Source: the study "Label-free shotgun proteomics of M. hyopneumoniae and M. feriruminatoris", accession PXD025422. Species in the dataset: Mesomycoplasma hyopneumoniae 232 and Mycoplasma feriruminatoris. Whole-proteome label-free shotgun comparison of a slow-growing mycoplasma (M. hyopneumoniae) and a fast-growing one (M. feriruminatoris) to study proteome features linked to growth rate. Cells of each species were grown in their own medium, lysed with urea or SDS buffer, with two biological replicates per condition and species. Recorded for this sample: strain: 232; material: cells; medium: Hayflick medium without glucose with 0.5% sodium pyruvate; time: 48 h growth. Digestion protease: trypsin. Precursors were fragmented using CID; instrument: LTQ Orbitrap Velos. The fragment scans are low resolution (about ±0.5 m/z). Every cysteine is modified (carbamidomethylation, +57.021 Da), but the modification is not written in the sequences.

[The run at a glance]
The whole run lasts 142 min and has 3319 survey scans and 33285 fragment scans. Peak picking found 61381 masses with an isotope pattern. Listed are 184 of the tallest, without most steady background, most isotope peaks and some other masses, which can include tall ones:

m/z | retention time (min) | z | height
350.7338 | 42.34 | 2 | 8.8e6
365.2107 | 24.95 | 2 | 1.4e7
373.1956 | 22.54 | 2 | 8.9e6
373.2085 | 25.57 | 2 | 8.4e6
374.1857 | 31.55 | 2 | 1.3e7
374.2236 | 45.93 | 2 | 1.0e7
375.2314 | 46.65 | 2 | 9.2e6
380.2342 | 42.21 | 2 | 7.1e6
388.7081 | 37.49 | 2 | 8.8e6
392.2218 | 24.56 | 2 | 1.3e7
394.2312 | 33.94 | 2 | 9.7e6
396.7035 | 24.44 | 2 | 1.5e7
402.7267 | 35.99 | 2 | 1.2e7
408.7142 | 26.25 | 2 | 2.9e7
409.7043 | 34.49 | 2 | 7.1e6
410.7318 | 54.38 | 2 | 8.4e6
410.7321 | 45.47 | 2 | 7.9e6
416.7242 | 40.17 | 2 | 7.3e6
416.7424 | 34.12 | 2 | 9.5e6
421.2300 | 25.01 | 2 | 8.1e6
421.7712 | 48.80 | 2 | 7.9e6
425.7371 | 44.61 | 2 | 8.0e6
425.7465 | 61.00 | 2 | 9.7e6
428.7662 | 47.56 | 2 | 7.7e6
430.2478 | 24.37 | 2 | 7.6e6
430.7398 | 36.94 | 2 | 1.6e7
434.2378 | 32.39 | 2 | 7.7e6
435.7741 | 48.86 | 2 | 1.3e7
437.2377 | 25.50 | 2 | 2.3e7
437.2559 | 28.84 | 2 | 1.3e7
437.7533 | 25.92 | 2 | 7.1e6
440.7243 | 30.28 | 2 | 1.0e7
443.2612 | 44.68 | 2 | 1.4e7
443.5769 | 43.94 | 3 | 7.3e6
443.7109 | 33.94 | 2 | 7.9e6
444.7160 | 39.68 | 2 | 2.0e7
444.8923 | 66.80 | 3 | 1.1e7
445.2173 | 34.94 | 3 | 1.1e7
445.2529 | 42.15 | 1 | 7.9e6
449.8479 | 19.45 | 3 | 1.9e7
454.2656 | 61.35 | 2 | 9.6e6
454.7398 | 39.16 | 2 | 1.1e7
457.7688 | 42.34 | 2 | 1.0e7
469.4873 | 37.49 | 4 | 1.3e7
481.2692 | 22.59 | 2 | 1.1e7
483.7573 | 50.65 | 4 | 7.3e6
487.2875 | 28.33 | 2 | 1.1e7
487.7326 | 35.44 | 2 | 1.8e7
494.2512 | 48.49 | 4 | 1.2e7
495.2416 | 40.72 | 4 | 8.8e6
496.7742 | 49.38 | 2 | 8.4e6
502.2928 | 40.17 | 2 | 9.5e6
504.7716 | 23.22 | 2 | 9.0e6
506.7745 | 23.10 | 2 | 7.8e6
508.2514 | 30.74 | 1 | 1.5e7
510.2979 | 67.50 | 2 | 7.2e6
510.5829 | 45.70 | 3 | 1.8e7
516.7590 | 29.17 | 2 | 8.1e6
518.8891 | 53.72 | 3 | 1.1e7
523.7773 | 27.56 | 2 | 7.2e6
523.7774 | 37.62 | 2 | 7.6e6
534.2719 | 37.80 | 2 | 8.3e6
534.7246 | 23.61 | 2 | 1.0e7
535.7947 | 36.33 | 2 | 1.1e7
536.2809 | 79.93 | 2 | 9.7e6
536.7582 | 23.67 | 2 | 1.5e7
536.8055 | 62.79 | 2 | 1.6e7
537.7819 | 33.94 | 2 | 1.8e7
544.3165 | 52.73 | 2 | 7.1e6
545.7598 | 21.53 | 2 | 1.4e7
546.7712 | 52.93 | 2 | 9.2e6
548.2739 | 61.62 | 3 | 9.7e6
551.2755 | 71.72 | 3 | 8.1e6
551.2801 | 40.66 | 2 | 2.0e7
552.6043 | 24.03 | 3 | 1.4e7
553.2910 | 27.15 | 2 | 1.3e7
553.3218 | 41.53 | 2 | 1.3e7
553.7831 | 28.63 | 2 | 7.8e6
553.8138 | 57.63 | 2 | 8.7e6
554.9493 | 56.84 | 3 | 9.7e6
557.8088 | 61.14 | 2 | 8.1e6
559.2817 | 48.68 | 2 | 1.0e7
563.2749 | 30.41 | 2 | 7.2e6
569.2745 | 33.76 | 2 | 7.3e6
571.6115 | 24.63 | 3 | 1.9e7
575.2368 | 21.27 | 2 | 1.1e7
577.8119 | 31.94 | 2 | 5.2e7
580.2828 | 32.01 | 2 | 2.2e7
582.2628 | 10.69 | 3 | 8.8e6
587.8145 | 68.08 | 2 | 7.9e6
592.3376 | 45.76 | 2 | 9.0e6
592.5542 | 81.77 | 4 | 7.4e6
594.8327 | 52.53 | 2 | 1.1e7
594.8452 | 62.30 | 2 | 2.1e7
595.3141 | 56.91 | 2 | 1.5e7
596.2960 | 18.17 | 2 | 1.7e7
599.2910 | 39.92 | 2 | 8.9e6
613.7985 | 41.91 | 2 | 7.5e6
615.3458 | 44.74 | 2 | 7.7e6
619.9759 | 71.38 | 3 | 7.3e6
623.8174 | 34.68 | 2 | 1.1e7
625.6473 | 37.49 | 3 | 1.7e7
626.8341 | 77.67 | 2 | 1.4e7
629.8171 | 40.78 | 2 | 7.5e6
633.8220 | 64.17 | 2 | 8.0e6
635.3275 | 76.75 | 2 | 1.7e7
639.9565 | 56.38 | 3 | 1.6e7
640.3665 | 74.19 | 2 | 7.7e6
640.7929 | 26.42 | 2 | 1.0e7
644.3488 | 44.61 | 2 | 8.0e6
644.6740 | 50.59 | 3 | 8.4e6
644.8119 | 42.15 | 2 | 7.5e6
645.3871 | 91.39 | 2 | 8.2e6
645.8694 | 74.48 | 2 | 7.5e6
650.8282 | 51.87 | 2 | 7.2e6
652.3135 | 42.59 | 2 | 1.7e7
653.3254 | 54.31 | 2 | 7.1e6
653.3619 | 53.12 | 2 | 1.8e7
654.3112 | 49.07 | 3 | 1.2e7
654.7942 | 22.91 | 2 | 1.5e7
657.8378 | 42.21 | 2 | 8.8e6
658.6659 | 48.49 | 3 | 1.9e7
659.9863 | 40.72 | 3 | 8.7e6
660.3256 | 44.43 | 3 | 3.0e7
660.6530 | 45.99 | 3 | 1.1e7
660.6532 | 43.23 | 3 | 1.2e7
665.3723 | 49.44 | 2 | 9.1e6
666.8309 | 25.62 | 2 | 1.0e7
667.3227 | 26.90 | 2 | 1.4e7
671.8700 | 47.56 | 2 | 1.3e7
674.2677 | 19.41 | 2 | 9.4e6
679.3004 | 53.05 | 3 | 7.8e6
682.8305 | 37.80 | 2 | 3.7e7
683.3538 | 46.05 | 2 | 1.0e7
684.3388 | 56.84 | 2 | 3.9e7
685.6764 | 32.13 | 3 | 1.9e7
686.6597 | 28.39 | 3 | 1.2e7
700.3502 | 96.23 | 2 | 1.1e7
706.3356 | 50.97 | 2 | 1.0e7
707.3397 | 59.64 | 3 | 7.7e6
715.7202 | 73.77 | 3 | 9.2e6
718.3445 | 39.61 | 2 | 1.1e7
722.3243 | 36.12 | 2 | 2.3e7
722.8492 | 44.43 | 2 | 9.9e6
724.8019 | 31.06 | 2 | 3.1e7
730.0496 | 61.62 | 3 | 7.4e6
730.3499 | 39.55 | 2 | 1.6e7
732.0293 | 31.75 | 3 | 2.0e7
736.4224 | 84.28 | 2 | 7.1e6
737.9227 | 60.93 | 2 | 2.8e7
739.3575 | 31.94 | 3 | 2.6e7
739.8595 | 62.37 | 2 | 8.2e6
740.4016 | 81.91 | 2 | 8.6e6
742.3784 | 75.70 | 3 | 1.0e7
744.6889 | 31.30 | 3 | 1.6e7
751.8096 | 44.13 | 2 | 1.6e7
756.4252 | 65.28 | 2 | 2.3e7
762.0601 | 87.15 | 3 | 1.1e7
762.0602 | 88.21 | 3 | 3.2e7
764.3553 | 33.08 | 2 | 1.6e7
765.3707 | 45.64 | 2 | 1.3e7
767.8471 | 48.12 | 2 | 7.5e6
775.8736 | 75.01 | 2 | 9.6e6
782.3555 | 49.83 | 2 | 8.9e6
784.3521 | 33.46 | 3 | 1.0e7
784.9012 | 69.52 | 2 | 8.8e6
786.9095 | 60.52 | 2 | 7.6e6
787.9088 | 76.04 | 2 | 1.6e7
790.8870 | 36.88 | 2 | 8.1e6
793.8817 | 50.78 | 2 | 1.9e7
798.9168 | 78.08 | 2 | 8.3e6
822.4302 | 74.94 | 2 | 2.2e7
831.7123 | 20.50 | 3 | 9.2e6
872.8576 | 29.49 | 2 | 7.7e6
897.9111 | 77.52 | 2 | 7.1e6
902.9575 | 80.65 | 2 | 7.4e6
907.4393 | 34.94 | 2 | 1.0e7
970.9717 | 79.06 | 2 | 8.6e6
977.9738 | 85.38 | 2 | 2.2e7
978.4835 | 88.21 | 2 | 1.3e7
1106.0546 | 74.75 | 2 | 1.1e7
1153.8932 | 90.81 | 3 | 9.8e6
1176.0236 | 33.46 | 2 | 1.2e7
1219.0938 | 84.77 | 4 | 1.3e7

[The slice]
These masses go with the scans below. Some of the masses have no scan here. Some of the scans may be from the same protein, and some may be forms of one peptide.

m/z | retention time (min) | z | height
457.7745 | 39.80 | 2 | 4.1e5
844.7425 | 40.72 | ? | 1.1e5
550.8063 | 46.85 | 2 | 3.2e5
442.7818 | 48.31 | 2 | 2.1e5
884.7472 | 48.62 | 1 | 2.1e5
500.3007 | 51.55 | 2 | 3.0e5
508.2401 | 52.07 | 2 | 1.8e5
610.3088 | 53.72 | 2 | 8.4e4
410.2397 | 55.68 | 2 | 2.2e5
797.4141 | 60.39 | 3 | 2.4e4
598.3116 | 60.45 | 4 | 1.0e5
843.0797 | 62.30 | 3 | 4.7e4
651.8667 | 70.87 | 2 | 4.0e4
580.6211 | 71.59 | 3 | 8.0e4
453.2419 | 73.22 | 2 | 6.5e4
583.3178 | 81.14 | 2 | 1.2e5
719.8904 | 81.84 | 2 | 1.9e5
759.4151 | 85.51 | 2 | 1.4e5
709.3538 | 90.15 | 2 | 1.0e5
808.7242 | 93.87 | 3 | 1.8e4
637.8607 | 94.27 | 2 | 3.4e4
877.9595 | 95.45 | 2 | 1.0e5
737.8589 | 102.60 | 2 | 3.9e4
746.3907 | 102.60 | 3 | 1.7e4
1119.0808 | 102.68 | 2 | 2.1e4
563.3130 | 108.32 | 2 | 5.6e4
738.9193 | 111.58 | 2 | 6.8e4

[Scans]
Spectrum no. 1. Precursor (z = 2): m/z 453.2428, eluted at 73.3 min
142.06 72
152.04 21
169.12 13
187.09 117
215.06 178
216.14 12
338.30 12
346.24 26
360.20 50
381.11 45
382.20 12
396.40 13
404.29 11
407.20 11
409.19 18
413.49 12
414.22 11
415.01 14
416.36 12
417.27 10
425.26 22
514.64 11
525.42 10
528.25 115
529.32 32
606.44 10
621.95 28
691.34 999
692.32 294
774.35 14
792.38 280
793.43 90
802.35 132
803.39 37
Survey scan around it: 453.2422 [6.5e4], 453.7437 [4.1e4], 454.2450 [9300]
Putative peptide: ITYFSFK (0.98)
Protein: Aspartate--tRNA ligase (aspS, Q601R4, Mesomycoplasma hyopneumoniae)
Peak annotations:
187.09,a2
215.06,b2
346.24,y5^2+
360.20,b3-H2O
381.11,y3
382.20,y3 M+1
528.25,y4
529.32,y4 M+1
691.34,y5
692.32,y5 M+1
792.38,y6
793.43,y6 M+1

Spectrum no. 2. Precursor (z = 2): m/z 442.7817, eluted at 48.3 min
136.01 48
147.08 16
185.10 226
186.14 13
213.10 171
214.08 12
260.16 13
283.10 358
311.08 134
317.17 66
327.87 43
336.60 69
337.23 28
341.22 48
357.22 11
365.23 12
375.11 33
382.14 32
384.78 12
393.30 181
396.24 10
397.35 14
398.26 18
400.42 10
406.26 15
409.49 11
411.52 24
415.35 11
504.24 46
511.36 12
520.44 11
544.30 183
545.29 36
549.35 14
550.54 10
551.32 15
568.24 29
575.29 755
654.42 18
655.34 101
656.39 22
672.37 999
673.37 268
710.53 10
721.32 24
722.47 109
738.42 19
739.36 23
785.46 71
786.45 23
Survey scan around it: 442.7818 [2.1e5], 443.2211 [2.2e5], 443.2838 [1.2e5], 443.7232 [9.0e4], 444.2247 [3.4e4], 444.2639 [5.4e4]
Putative peptide: VLQNIGIK (0.99)
Protein: lipoate--protein ligase (lplA, Q600Y0, Mesomycoplasma hyopneumoniae)
Peak annotations:
185.10,a2
213.10,b2
317.17,y3
336.60,y6^2+
341.22,b3
393.30,y7^2+
544.30,y5
545.29,y5 M+1
568.24,b5
655.34,y6-NH3
656.39,y6-NH3 M+1
672.37,y6
673.37,y6 M+1
721.32,b7-NH3
785.46,y7
786.45,y7 M+1

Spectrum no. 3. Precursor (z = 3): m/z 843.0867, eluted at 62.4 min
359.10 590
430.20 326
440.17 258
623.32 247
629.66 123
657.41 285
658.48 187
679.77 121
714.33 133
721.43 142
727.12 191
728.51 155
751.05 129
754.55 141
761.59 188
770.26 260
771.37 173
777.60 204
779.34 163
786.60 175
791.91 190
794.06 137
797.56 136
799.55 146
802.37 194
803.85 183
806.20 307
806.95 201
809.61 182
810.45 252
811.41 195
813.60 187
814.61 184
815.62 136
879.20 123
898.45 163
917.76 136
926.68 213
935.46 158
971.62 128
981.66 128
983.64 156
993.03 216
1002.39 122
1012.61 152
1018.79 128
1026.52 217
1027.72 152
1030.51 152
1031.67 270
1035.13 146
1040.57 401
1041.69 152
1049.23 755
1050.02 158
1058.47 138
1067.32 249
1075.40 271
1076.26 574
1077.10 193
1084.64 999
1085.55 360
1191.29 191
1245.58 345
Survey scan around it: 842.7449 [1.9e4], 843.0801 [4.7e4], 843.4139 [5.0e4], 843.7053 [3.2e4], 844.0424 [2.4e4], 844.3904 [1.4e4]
Putative peptide: IHQTNFSSDLNENQQINLAPDK as its M+1 isotope (0.80) or IHQTNFSSDLN[+0.9840]ENQQINLAPDK (0.05) or anything else (0.15)
Protein: Bromo domain-containing protein (mhp069, Q601Y2, Mesomycoplasma hyopneumoniae)
Peak annotations under the best match:
359.10,y3
430.20,y4
629.66,b11^2+
657.41,y6
751.05,b13^2+
770.26,y7
806.20,y14^2+ or b14-H2O^2+
810.45,b7-H2O
879.20,b15^2+
898.45,y8
935.46,b16^2+
1026.52,y9
1030.51,b9
1049.23,b18^2+
1084.64,b19^2+

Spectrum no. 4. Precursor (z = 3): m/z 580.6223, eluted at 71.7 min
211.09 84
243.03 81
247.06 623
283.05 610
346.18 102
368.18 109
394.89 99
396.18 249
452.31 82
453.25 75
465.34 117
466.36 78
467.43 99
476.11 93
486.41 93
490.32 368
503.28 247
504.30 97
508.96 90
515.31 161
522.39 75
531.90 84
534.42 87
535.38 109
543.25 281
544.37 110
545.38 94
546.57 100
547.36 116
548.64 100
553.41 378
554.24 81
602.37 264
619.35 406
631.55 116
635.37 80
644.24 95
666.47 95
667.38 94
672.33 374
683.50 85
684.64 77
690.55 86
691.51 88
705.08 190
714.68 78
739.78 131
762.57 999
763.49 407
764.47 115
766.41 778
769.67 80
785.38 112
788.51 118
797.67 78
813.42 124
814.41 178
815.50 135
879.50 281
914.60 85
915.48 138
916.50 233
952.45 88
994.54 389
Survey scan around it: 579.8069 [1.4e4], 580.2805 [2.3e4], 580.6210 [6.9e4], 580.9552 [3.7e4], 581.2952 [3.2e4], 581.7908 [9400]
Putative peptide: KYELTDSDWVQIDK (0.95)
Protein: lipoate--protein ligase (lplA, Q600Y0, Mesomycoplasma hyopneumoniae)
Peak annotations:
211.09,b3^2+
394.89,y6^2+
452.31,y7^2+
503.28,y4
504.30,y4 M+1
534.42,b4
553.41,y9^2+
602.37,y5
619.35,b10^2+
635.37,b5
683.50,b11^2+
739.78,b12^2+
788.51,y6
952.45,b8

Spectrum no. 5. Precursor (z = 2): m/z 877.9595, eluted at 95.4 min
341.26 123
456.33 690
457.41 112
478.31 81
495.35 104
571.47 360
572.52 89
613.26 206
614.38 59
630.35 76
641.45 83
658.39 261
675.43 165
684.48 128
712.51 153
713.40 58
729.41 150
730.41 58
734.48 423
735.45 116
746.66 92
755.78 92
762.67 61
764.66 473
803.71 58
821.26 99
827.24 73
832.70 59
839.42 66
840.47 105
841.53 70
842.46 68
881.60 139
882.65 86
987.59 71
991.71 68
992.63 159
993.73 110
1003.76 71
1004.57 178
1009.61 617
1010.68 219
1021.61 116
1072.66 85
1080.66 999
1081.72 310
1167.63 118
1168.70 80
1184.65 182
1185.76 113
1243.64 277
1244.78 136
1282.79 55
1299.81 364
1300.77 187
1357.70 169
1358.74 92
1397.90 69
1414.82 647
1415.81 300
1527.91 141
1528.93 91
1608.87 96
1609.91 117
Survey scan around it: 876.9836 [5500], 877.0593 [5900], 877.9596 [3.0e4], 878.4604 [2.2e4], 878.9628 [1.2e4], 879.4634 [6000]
Putative peptide: NLLGNYAQFYDPVIK (0.99)
Protein: lipoate--protein ligase (lplA, Q600Y0, Mesomycoplasma hyopneumoniae)
Peak annotations:
341.26,b3
456.33,y4
457.41,y4 M+1
495.35,b5-NH3
571.47,y5
572.52,y5 M+1
658.39,b6-NH3
675.43,b6
729.41,b7-NH3
730.41,b7-NH3 M+1
734.48,y6
735.45,y6 M+1
764.66,y13^2+
821.26,y14^2+
881.60,y7
882.65,y7 M+1
991.71,y8-H2O
992.63,y8-NH3
993.73,y8-NH3 M+1
1003.76,b9-H2O
1004.57,b9-NH3
1009.61,y8
1010.68,y8 M+1
1021.61,b9
1080.66,y9
1081.72,y9 M+1
1167.63,b10-NH3
1168.70,b10-NH3 M+1
1184.65,b10
1185.76,b10 M+1
1243.64,y10
1244.78,y10 M+1
1282.79,b11-NH3
1299.81,b11
1300.77,b11 M+1
1357.70,y11
1358.74,y11 M+1
1397.90,y12-NH3
1414.82,y12
1415.81,y12 M+1
1527.91,y13
1528.93,y13 M+1
1608.87,b14
1609.91,b14 M+1

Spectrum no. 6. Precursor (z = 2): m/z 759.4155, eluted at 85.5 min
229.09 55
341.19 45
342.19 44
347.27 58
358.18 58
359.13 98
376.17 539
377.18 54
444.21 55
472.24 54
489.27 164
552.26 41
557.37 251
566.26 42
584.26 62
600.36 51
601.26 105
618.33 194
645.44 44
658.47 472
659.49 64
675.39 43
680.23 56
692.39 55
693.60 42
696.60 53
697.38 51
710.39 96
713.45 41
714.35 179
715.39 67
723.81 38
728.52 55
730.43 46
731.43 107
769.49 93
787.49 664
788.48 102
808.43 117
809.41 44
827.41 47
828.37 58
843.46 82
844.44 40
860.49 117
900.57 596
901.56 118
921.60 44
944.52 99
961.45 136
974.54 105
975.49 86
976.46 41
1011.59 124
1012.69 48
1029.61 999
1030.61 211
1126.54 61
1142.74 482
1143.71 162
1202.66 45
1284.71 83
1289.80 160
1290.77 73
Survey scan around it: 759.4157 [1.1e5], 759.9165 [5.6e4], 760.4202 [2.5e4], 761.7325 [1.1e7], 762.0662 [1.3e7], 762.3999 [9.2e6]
Putative peptide: NNFIEIETPILSK (0.99)
Protein: Aspartate--tRNA ligase (aspS, Q601R4, Mesomycoplasma hyopneumoniae)
Peak annotations:
229.09,b2
347.27,y3
358.18,b3-H2O
359.13,b3-NH3
376.17,b3
377.18,b3 M+1
472.24,b4-NH3
489.27,b4
557.37,y5
600.36,b5-H2O
601.26,b5-NH3
618.33,b5
645.44,y11^2+
658.47,y6
659.49,y6 M+1
713.45,b6-H2O
714.35,b6-NH3
715.39,b6-NH3 M+1
731.43,b6
769.49,y7-H2O
787.49,y7
788.48,y7 M+1
843.46,b7-NH3
844.44,b7-NH3 M+1
860.49,b7
900.57,y8
901.56,y8 M+1
944.52,b8-NH3
961.45,b8
1011.59,y9-H2O
1029.61,y9
1030.61,y9 M+1
1142.74,y10
1143.71,y10 M+1
1284.71,b11
1289.80,y11
1290.77,y11 M+1

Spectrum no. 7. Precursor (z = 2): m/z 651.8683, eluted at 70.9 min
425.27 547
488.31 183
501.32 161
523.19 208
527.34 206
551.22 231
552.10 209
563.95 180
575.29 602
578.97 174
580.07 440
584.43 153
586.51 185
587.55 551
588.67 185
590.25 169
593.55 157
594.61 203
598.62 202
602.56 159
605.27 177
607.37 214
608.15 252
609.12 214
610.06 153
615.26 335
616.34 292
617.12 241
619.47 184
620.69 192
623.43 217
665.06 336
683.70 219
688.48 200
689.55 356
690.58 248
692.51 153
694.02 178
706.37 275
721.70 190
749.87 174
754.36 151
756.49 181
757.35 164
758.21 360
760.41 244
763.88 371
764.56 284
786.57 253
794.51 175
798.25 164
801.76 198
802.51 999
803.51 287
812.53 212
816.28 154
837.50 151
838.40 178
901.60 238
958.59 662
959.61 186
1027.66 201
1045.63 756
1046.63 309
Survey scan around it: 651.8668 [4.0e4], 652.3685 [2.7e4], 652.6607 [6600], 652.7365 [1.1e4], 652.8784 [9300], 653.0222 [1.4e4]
Putative peptide: SGISGVNISLVEK (0.99)
Protein: Lipoprotein (mhp465, Q600J0, Mesomycoplasma hyopneumoniae)
Peak annotations:
488.31,y4
501.32,b6
575.29,y5
580.07,y11^2+
615.26,b7
688.48,y6
802.51,y7
803.51,y7 M+1
901.60,y8
958.59,y9
959.61,y9 M+1
1027.66,b11
1045.63,y10
1046.63,y10 M+1

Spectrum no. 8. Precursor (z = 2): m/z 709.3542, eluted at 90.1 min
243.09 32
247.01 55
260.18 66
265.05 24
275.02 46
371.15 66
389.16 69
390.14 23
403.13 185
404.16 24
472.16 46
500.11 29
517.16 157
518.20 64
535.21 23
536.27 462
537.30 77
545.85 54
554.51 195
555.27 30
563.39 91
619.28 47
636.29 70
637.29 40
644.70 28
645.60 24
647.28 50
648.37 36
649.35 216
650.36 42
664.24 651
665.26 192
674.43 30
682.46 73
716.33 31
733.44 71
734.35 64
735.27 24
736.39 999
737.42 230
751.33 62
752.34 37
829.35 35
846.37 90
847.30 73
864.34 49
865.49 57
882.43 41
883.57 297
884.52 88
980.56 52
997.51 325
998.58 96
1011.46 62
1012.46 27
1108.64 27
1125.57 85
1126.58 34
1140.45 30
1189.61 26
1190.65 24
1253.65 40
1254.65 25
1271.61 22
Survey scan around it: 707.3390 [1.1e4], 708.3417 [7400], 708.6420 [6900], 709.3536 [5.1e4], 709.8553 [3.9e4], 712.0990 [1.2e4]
Putative peptide: EYQNFSIFEIK (0.99)
Protein: lipoate--protein ligase (lplA, Q600Y0, Mesomycoplasma hyopneumoniae)
Peak annotations:
243.09,y2-NH3
260.18,y2
265.05,a2
275.02,b2-H2O
371.15,y3-H2O
389.16,y3
390.14,y3 M+1
403.13,b3-H2O
517.16,b4-H2O
535.21,b4
536.27,y4
537.30,y4 M+1
554.51,y9-H2O^2+
563.39,y9^2+
649.35,y5
650.36,y5 M+1
664.24,b5-H2O
736.39,y6
737.42,y6 M+1
751.33,b6-H2O
864.34,b7-H2O
882.43,b7
883.57,y7
884.52,y7 M+1
980.56,y8-NH3
997.51,y8
998.58,y8 M+1
1011.46,b8-H2O
1108.64,y9-NH3
1125.57,y9
1126.58,y9 M+1
1140.45,b9-H2O
1253.65,b10-H2O

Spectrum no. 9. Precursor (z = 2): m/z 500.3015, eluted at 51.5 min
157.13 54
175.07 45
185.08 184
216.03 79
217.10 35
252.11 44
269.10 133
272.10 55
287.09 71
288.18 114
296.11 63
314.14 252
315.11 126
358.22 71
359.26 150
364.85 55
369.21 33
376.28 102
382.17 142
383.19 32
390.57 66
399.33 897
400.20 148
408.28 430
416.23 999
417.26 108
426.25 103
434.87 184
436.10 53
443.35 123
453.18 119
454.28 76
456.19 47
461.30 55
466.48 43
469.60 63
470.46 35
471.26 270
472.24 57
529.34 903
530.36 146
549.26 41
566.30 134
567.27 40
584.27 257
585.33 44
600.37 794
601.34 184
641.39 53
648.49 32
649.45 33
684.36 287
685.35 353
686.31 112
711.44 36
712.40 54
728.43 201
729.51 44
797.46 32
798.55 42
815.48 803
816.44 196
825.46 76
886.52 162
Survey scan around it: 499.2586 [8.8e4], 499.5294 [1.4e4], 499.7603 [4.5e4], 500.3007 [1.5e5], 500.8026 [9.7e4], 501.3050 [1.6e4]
Putative peptide: IASQALGALR (0.99)
Protein: Aspartate--tRNA ligase (aspS, Q601R4, Mesomycoplasma hyopneumoniae)
Peak annotations:
175.07,y1
185.08,b2
272.10,b3
288.18,y2
359.26,y3
364.85,y7^2+
382.17,b4-H2O
400.20,b4
408.28,y8^2+
416.23,y4
417.26,y4 M+1
434.87,y9-H2O^2+
453.18,b5-H2O
471.26,b5
472.24,b5 M+1
529.34,y5
530.36,y5 M+1
566.30,b6-H2O
584.27,b6
585.33,b6 M+1
600.37,y6
601.34,y6 M+1
641.39,b7
684.36,a8
711.44,y7-NH3
712.40,b8
728.43,y7
729.51,y7 M+1
815.48,y8
816.44,y8 M+1
825.46,b9
886.52,y9

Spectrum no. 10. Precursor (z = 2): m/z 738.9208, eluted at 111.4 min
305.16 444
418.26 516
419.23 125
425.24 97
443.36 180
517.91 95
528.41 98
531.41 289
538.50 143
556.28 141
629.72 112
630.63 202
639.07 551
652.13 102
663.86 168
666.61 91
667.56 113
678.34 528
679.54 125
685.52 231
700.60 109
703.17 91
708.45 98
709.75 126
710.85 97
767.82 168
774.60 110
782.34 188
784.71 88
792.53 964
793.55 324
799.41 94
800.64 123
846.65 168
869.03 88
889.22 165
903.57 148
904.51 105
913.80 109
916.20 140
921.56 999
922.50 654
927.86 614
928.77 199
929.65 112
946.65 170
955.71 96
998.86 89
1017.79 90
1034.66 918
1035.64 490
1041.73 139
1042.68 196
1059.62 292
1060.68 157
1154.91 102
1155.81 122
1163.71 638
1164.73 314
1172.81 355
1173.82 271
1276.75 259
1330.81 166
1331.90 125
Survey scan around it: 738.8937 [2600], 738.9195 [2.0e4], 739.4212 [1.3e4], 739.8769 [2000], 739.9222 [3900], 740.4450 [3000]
Putative peptide: SLLELENFLIGTK (0.99)
Protein: lipoate--protein ligase (lplA, Q600Y0, Mesomycoplasma hyopneumoniae)
Peak annotations:
305.16,y3
418.26,y4
419.23,y4 M+1
425.24,b4-H2O
443.36,b4
517.91,y9^2+
528.41,a5
531.41,y5
556.28,b5
639.07,y11^2+
678.34,y6
679.54,y6 M+1
685.52,b6
792.53,y7
793.55,y7 M+1
799.41,b7
903.57,y8-H2O
921.56,y8
922.50,y8 M+1
946.65,b8
1034.66,y9
1035.64,y9 M+1
1042.68,b9-NH3
1059.62,b9
1060.68,b9 M+1
1163.71,y10
1164.73,y10 M+1
1172.81,b10
1173.82,b10 M+1
1276.75,y11
1330.81,b12
1331.90,b12 M+1

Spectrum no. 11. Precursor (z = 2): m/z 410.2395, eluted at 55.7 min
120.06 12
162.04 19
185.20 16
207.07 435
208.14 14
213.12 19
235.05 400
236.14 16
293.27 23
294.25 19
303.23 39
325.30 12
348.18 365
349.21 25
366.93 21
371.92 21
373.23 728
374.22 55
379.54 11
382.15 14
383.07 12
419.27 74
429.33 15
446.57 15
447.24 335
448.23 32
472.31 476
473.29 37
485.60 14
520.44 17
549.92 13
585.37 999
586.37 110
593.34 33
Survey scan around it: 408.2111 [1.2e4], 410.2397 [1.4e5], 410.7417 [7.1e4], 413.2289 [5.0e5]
Putative peptide: SFLVPTR (0.99)
Protein: Aspartate--tRNA ligase (aspS, Q601R4, Mesomycoplasma hyopneumoniae)
Peak annotations:
207.07,a2
235.05,b2
293.27,y5^2+
348.18,b3
366.93,y6^2+
373.23,y3
374.22,y3 M+1
419.27,a4
447.24,b4
448.23,b4 M+1
472.31,y4
473.29,y4 M+1
585.37,y5
586.37,y5 M+1

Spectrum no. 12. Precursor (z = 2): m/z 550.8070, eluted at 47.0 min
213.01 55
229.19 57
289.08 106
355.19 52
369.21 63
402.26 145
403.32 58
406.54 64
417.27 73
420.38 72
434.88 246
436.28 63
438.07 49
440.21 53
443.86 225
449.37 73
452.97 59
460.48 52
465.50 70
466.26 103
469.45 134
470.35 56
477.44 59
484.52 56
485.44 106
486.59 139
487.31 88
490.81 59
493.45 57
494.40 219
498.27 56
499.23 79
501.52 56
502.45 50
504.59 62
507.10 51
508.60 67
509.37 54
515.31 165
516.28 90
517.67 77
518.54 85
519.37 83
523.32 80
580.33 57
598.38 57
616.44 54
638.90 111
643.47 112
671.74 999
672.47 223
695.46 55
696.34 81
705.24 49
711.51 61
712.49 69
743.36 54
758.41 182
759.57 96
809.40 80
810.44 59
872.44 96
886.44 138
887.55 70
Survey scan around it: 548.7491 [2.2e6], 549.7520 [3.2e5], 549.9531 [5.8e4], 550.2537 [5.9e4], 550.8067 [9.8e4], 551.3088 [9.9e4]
Putative peptide: LTQDQLLNR (0.99)
Protein: lipoate--protein ligase (lplA, Q600Y0, Mesomycoplasma hyopneumoniae)
Peak annotations:
289.08,y2
402.26,y3
434.88,y7-H2O^2+
440.21,b4-H2O
443.86,y7^2+
485.44,y8-H2O^2+
494.40,y8^2+
498.27,y4-NH3
515.31,y4
643.47,y5
758.41,y6
759.57,y6 M+1
886.44,y7
887.55,y7 M+1

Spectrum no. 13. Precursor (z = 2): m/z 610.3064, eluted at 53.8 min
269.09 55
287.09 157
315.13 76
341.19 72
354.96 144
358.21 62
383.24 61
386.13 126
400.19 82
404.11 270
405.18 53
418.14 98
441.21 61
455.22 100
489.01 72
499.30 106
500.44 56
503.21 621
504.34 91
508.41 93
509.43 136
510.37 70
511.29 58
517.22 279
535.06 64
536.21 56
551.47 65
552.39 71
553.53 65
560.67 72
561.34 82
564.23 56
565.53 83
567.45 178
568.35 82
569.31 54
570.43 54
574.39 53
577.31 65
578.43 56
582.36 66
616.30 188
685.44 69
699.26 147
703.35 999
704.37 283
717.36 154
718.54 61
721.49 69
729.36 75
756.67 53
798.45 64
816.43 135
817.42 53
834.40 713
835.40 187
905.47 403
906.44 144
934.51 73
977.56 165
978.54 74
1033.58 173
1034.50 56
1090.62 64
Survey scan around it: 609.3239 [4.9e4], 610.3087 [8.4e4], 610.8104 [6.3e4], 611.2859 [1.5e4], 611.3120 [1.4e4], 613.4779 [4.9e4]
Putative peptide: VSGAAMSLVNDR (0.99)
Protein: lipoate--protein ligase (lplA, Q600Y0, Mesomycoplasma hyopneumoniae)
Peak annotations:
287.09,a4
315.13,b4
358.21,a5
386.13,b5 or y3-H2O
404.11,y3
405.18,y3 M+1
418.14,y7^2+
499.30,b6-H2O
503.21,y4
504.34,y4 M+1
508.41,y10-H2O^2+
517.22,b6
616.30,y5
685.44,y6-H2O
699.26,b8-H2O
703.35,y6
704.37,y6 M+1
717.36,b8
718.54,b8 M+1
798.45,b9-H2O
816.43,b9
834.40,y7
835.40,y7 M+1
905.47,y8
906.44,y8 M+1
1033.58,y10
1034.50,y10 M+1

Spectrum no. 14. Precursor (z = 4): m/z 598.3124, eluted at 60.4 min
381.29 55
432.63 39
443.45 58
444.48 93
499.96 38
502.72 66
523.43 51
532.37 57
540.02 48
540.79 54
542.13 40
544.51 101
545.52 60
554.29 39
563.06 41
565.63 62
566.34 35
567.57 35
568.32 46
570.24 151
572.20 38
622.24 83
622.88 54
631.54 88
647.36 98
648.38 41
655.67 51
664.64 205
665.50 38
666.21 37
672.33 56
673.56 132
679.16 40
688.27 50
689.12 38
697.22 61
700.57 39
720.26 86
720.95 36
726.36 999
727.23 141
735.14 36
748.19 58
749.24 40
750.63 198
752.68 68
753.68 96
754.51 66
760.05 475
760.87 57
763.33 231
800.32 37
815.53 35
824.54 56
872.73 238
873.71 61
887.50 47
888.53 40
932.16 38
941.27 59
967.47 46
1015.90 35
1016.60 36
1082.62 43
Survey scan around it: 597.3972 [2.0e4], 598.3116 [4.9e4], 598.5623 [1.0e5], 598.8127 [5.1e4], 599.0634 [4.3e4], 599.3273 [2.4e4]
Putative peptide: LTSAHHPFTAPTLESQQFLHK (0.99)
Protein: Aspartate--tRNA ligase (aspS, Q601R4, Mesomycoplasma hyopneumoniae)
Peak annotations:
444.48,y7^2+
544.51,y4
631.54,b12^2+
647.36,b6
648.38,b6 M+1
664.64,y11^2+
672.33,y5
673.56,y17^3+
720.26,y19-H2O^3+
726.36,y19^3+ or b7-H2O
750.63,y13^2+
760.05,y20^3+
800.32,y6
872.73,y15^2+
887.50,y7
1016.60,y8

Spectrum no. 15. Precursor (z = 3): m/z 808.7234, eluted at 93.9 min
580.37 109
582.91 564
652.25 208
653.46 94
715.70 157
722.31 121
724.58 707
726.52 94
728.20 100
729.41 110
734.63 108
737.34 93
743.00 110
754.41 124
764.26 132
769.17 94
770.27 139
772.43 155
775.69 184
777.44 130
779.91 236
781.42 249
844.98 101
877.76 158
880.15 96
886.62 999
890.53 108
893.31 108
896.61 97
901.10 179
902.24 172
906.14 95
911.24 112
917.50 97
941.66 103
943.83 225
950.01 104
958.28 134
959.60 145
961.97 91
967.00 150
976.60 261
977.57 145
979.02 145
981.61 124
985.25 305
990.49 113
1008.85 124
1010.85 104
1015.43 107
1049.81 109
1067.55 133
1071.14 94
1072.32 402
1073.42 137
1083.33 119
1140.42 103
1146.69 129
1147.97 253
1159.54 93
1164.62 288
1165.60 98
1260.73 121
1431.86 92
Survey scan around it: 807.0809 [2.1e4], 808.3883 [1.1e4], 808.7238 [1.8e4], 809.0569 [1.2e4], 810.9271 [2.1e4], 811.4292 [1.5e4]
Putative peptide: LNFYNPINPWPGNSSGTAFGNR as its M+1 isotope (0.85) or anything else (0.15)
Protein: Lipoprotein (mhp465, Q600J0, Mesomycoplasma hyopneumoniae)
Peak annotations:
582.91,y12^2+
652.25,b5
722.31,y7
724.58,y14^2+
781.42,y15^2+
880.15,b16^2+
886.62,y17^2+
896.61,y9
943.83,y18^2+
976.60,b8
977.57,b8 M+1
1067.55,y11
1164.62,y12
1165.60,y12 M+1

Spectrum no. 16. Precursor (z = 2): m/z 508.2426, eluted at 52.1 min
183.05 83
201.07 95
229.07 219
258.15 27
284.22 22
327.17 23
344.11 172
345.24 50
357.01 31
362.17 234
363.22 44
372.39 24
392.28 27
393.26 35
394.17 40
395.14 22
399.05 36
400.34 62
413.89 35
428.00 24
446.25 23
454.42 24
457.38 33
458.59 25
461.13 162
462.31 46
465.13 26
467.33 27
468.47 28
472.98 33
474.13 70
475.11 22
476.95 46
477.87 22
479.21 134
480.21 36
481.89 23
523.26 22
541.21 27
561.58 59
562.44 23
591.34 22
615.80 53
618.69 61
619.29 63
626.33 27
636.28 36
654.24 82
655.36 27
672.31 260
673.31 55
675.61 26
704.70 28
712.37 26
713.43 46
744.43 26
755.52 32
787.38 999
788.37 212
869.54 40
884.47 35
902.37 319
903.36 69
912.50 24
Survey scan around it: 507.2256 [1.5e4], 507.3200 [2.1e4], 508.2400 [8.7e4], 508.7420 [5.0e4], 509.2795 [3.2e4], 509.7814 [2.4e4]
Putative peptide: LDDYFSQK (0.95)
Protein: lipoate--protein ligase (lplA, Q600Y0, Mesomycoplasma hyopneumoniae)
Peak annotations:
201.07,a2
229.07,b2
258.15,y2-NH3
344.11,b3
362.17,y3
363.22,y3 M+1
479.21,a4
636.28,b5-H2O
654.24,b5
672.31,y5
673.31,y5 M+1
787.38,y6
788.37,y6 M+1
902.37,y7
903.36,y7 M+1

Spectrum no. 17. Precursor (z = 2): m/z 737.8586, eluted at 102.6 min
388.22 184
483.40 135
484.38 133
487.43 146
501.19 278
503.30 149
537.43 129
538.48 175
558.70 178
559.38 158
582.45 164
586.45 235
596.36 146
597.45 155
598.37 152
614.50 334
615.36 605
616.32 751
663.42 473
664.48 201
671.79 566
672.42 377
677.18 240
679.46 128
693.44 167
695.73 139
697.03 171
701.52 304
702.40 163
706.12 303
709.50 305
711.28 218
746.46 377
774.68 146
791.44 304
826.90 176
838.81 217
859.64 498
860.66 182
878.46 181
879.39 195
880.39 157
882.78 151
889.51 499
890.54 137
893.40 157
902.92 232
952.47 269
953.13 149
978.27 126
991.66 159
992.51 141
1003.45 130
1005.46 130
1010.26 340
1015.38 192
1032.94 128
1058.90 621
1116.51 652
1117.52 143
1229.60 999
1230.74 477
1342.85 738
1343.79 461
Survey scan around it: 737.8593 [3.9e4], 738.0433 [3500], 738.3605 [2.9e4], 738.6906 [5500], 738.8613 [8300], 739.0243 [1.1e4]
Putative peptide: IDEEEICNLLLN (0.99)
Protein: lipoate--protein ligase (lplA, Q600Y0, Mesomycoplasma hyopneumoniae)
Peak annotations:
586.45,y5
616.32,b5
746.46,y6
859.64,y7
860.66,y7 M+1
889.51,b7
890.54,b7 M+1
1003.45,b8
1116.51,b9
1117.52,b9 M+1
1229.60,b10
1230.74,b10 M+1
1342.85,b11
1343.79,b11 M+1

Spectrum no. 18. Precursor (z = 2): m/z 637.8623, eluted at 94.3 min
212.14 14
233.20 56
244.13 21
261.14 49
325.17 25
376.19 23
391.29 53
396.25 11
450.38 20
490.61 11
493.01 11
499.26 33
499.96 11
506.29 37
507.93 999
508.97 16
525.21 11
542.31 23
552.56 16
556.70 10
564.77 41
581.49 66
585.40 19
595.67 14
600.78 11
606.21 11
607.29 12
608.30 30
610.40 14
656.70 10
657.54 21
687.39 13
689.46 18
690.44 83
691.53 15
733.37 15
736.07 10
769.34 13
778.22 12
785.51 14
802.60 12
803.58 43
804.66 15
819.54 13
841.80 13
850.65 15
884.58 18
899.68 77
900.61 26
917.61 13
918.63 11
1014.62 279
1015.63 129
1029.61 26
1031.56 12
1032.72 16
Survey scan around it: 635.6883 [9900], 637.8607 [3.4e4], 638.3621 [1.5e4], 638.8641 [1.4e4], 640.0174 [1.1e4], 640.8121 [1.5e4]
Putative peptide: IFPNLAIDFPK (0.99)
Protein: Aspartate--tRNA ligase (aspS, Q601R4, Mesomycoplasma hyopneumoniae)
Peak annotations:
233.20,a2
244.13,y2
261.14,b2
391.29,y3
450.38,y8-H2O^2+
506.29,y4
507.93,y9^2+
581.49,y10^2+
690.44,y6
691.53,y6 M+1
803.58,y7
804.66,y7 M+1
899.68,y8-H2O
1014.62,y9
1015.63,y9 M+1

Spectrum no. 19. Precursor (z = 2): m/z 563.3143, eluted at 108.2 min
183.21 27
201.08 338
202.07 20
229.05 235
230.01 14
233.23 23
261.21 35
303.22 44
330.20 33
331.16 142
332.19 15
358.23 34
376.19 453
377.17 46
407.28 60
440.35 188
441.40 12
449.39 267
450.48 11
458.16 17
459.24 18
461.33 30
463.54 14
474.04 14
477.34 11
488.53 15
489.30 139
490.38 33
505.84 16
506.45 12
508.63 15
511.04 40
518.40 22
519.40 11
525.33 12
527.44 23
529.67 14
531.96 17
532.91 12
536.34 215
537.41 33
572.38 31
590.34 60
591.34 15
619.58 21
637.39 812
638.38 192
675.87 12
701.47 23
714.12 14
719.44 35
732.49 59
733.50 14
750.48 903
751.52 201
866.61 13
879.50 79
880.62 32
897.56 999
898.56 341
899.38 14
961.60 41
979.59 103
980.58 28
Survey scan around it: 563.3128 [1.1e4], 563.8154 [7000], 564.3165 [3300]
Putative peptide: DLFLTEFLK (0.99)
Protein: lipoate--protein ligase (lplA, Q600Y0, Mesomycoplasma hyopneumoniae)
Peak annotations:
201.08,a2
229.05,b2
358.23,b3-H2O
376.19,b3
377.17,b3 M+1
407.28,y3
440.35,y7-H2O^2+
449.39,y7^2+
461.33,a4
489.30,b4
490.38,b4 M+1
518.40,y4-H2O
536.34,y4
537.41,y4 M+1
572.38,b5-H2O
590.34,b5
591.34,b5 M+1
637.39,y5
638.38,y5 M+1
701.47,b6-H2O
719.44,b6
732.49,y6-H2O
750.48,y6
751.52,y6 M+1
879.50,y7-H2O
880.62,y7-H2O M+1
897.56,y7
898.56,y7 M+1
961.60,b8-H2O
979.59,b8
980.58,b8 M+1

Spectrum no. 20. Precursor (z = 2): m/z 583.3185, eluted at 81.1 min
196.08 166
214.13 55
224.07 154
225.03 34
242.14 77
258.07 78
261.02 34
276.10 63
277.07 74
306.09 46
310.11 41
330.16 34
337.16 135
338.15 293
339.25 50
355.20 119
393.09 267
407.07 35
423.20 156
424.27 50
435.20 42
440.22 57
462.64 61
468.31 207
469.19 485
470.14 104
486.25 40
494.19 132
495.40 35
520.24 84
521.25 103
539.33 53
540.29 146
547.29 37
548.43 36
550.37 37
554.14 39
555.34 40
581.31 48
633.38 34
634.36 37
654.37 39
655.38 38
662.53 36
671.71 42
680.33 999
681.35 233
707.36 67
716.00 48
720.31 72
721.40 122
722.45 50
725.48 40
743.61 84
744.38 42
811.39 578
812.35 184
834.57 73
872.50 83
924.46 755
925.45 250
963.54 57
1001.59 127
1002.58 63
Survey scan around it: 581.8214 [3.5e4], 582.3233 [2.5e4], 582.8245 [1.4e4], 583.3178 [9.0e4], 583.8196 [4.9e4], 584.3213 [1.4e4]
Putative peptide: QLLMVSAFEK (0.99)
Protein: Aspartate--tRNA ligase (aspS, Q601R4, Mesomycoplasma hyopneumoniae)
Peak annotations:
214.13,a2
224.07,b2-H2O
242.14,b2
258.07,y2-H2O
276.10,y2
337.16,b3-H2O
338.15,b3-NH3
355.20,b3
423.20,y3
424.27,y3 M+1
468.31,b4-H2O
469.19,b4-NH3
470.14,b4-NH3 M+1
486.25,b4
494.19,y4
581.31,y5
654.37,b6-H2O
680.33,y6
681.35,y6 M+1
725.48,b7-H2O
811.39,y7
812.35,y7 M+1
872.50,b8-H2O
924.46,y8
925.45,y8 M+1

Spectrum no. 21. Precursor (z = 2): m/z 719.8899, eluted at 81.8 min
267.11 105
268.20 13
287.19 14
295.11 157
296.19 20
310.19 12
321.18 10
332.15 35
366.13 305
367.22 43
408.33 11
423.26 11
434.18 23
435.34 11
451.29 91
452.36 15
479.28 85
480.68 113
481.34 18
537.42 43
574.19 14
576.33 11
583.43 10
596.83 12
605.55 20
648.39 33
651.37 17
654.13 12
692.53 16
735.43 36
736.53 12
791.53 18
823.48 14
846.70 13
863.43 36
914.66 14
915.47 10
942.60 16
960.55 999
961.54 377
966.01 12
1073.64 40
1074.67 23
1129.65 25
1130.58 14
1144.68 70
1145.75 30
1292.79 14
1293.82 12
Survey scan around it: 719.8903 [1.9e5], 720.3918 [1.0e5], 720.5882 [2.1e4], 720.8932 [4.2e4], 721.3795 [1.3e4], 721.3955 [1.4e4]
Putative peptide: FFALPQSPQIYK (0.99)
Protein: Aspartate--tRNA ligase (aspS, Q601R4, Mesomycoplasma hyopneumoniae)
Peak annotations:
267.11,a2
295.11,b2
310.19,y2
366.13,b3
367.22,b3 M+1
423.26,y3
451.29,a4
479.28,b4
480.68,y8^2+
537.42,y9^2+
648.39,y5
735.43,y6
736.53,y6 M+1
863.43,y7
960.55,y8
961.54,y8 M+1
1073.64,y9
1074.67,y9 M+1
1129.65,b10
1130.58,b10 M+1
1144.68,y10
1145.75,y10 M+1

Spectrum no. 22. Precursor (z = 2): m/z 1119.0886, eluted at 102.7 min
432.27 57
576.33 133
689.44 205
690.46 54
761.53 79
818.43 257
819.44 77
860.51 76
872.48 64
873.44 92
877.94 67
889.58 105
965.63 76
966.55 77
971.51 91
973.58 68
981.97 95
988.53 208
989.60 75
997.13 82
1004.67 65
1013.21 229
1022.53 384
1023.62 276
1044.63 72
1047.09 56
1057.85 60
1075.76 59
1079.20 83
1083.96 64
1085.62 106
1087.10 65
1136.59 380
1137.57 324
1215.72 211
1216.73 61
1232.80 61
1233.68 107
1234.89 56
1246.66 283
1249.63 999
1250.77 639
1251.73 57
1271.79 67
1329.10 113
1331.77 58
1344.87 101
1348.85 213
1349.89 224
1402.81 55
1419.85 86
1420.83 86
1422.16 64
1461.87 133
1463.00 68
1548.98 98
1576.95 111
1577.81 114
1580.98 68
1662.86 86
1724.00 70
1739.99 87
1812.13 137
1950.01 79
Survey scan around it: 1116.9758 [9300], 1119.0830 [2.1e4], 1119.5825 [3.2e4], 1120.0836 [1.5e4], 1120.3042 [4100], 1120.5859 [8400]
Putative peptide: VQAQAYDLVLNGFELGSGSIR (0.90)
Protein: Aspartate--tRNA ligase (aspS, Q601R4, Mesomycoplasma hyopneumoniae)
Peak annotations:
432.27,y4
576.33,y6
689.44,y7
690.46,y7 M+1
818.43,y8
819.44,y8 M+1
872.48,b8-NH3
889.58,b8
965.63,y9
971.51,b9-NH3
988.53,b9
989.60,b9 M+1
1004.67,y10-H2O
1022.53,y10
1023.62,y10 M+1
1136.59,y11
1137.57,y11 M+1
1215.72,b11
1216.73,b11 M+1
1232.80,y12-NH3
1249.63,y12
1250.77,y12 M+1
1331.77,y13-NH3
1348.85,y13
1349.89,y13 M+1
1402.81,b13-NH3
1419.85,b13
1420.83,b13 M+1
1461.87,y14
1463.00,y14 M+1
1548.98,b14
1576.95,y15
1577.81,y15 M+1
1739.99,y16
1950.01,b19

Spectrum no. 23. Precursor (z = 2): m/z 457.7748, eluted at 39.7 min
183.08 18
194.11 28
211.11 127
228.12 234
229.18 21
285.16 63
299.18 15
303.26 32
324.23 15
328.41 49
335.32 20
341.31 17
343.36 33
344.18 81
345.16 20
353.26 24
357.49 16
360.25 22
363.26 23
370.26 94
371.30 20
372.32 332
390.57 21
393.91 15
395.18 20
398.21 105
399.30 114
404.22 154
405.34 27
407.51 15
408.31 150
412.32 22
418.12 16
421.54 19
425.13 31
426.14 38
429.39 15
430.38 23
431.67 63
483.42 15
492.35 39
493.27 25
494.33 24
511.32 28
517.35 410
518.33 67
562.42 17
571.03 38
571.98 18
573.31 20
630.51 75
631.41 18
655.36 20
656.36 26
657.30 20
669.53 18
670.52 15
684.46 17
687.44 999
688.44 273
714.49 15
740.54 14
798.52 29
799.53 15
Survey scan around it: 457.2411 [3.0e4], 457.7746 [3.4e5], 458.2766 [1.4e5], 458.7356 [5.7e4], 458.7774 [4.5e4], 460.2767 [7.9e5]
Putative peptide: VQGILTQR (0.99)
Protein: Aspartate--tRNA ligase (aspS, Q601R4, Mesomycoplasma hyopneumoniae)
Peak annotations:
211.11,b2-NH3
228.12,b2
303.26,y2
344.18,y6^2+
370.26,a4
398.21,b4
399.30,y7-H2O^2+
404.22,y3
405.34,y3 M+1
408.31,y7^2+
511.32,b5
517.35,y4
518.33,y4 M+1
630.51,y5
631.41,y5 M+1
687.44,y6
688.44,y6 M+1
798.52,y7-NH3
799.53,y7-NH3 M+1

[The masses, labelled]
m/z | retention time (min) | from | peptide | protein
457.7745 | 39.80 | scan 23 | VQGILTQR | aspS
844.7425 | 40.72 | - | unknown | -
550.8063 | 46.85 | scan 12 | LTQDQLLNR | lplA
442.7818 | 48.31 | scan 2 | VLQNIGIK | lplA
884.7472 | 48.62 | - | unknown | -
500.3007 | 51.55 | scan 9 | IASQALGALR | aspS
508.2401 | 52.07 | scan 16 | LDDYFSQK | lplA
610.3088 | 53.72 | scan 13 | VSGAAMSLVNDR | lplA
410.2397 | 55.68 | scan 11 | SFLVPTR | aspS
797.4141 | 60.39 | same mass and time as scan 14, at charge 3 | LTSAHHPFTAPTLESQQFLHK | aspS
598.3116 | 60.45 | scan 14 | LTSAHHPFTAPTLESQQFLHK | aspS
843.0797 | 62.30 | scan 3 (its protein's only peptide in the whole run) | IHQTNFSSDLNENQQINLAPDK as its M+1 isotope (uncertain) | mhp069 (rests on one peptide)
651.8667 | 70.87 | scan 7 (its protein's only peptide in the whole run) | SGISGVNISLVEK | mhp465 (rests on one peptide)
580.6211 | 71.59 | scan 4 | KYELTDSDWVQIDK | lplA
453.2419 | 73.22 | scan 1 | ITYFSFK | aspS
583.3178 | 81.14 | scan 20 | QLLMVSAFEK | aspS
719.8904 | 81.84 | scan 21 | FFALPQSPQIYK | aspS
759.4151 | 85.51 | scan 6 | NNFIEIETPILSK | aspS
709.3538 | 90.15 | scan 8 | EYQNFSIFEIK | lplA
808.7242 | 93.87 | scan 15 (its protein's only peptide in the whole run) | LNFYNPINPWPGNSSGTAFGNR as its M+1 isotope | mhp465 (rests on one peptide)
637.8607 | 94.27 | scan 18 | IFPNLAIDFPK | aspS
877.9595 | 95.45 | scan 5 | NLLGNYAQFYDPVIK | lplA
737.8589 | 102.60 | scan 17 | IDEEEICNLLLN | lplA
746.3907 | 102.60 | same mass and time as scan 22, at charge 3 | VQAQAYDLVLNGFELGSGSIR | aspS
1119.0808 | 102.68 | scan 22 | VQAQAYDLVLNGFELGSGSIR | aspS
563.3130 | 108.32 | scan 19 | DLFLTEFLK | lplA
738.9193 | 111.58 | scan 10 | SLLELENFLIGTK | lplA

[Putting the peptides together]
- Scans 1, 6, 9, 11, 14, 18, 20, 21, 22 and 23: 10 peptides of Aspartate--tRNA ligase (aspS, Q601R4, Mesomycoplasma hyopneumoniae). These scans cover residues 66-73, 150-162, 170-176, 181-202, 253-263, 343-349, 383-392, 426-446 and 451-471 of its 569 residues.
- Scans 2, 4, 5, 8, 10, 12, 13, 16, 17 and 19: 10 peptides of lipoate--protein ligase (lplA, Q600Y0, Mesomycoplasma hyopneumoniae). These scans cover residues 100-122, 139-150, 199-218, 227-240, 297-318 and 324-343 of its 343 residues.
- Scans 7 and 15: 2 peptides of Lipoprotein (mhp465, Q600J0, Mesomycoplasma hyopneumoniae). These scans cover residues 98-119 and 278-290 of its 313 residues.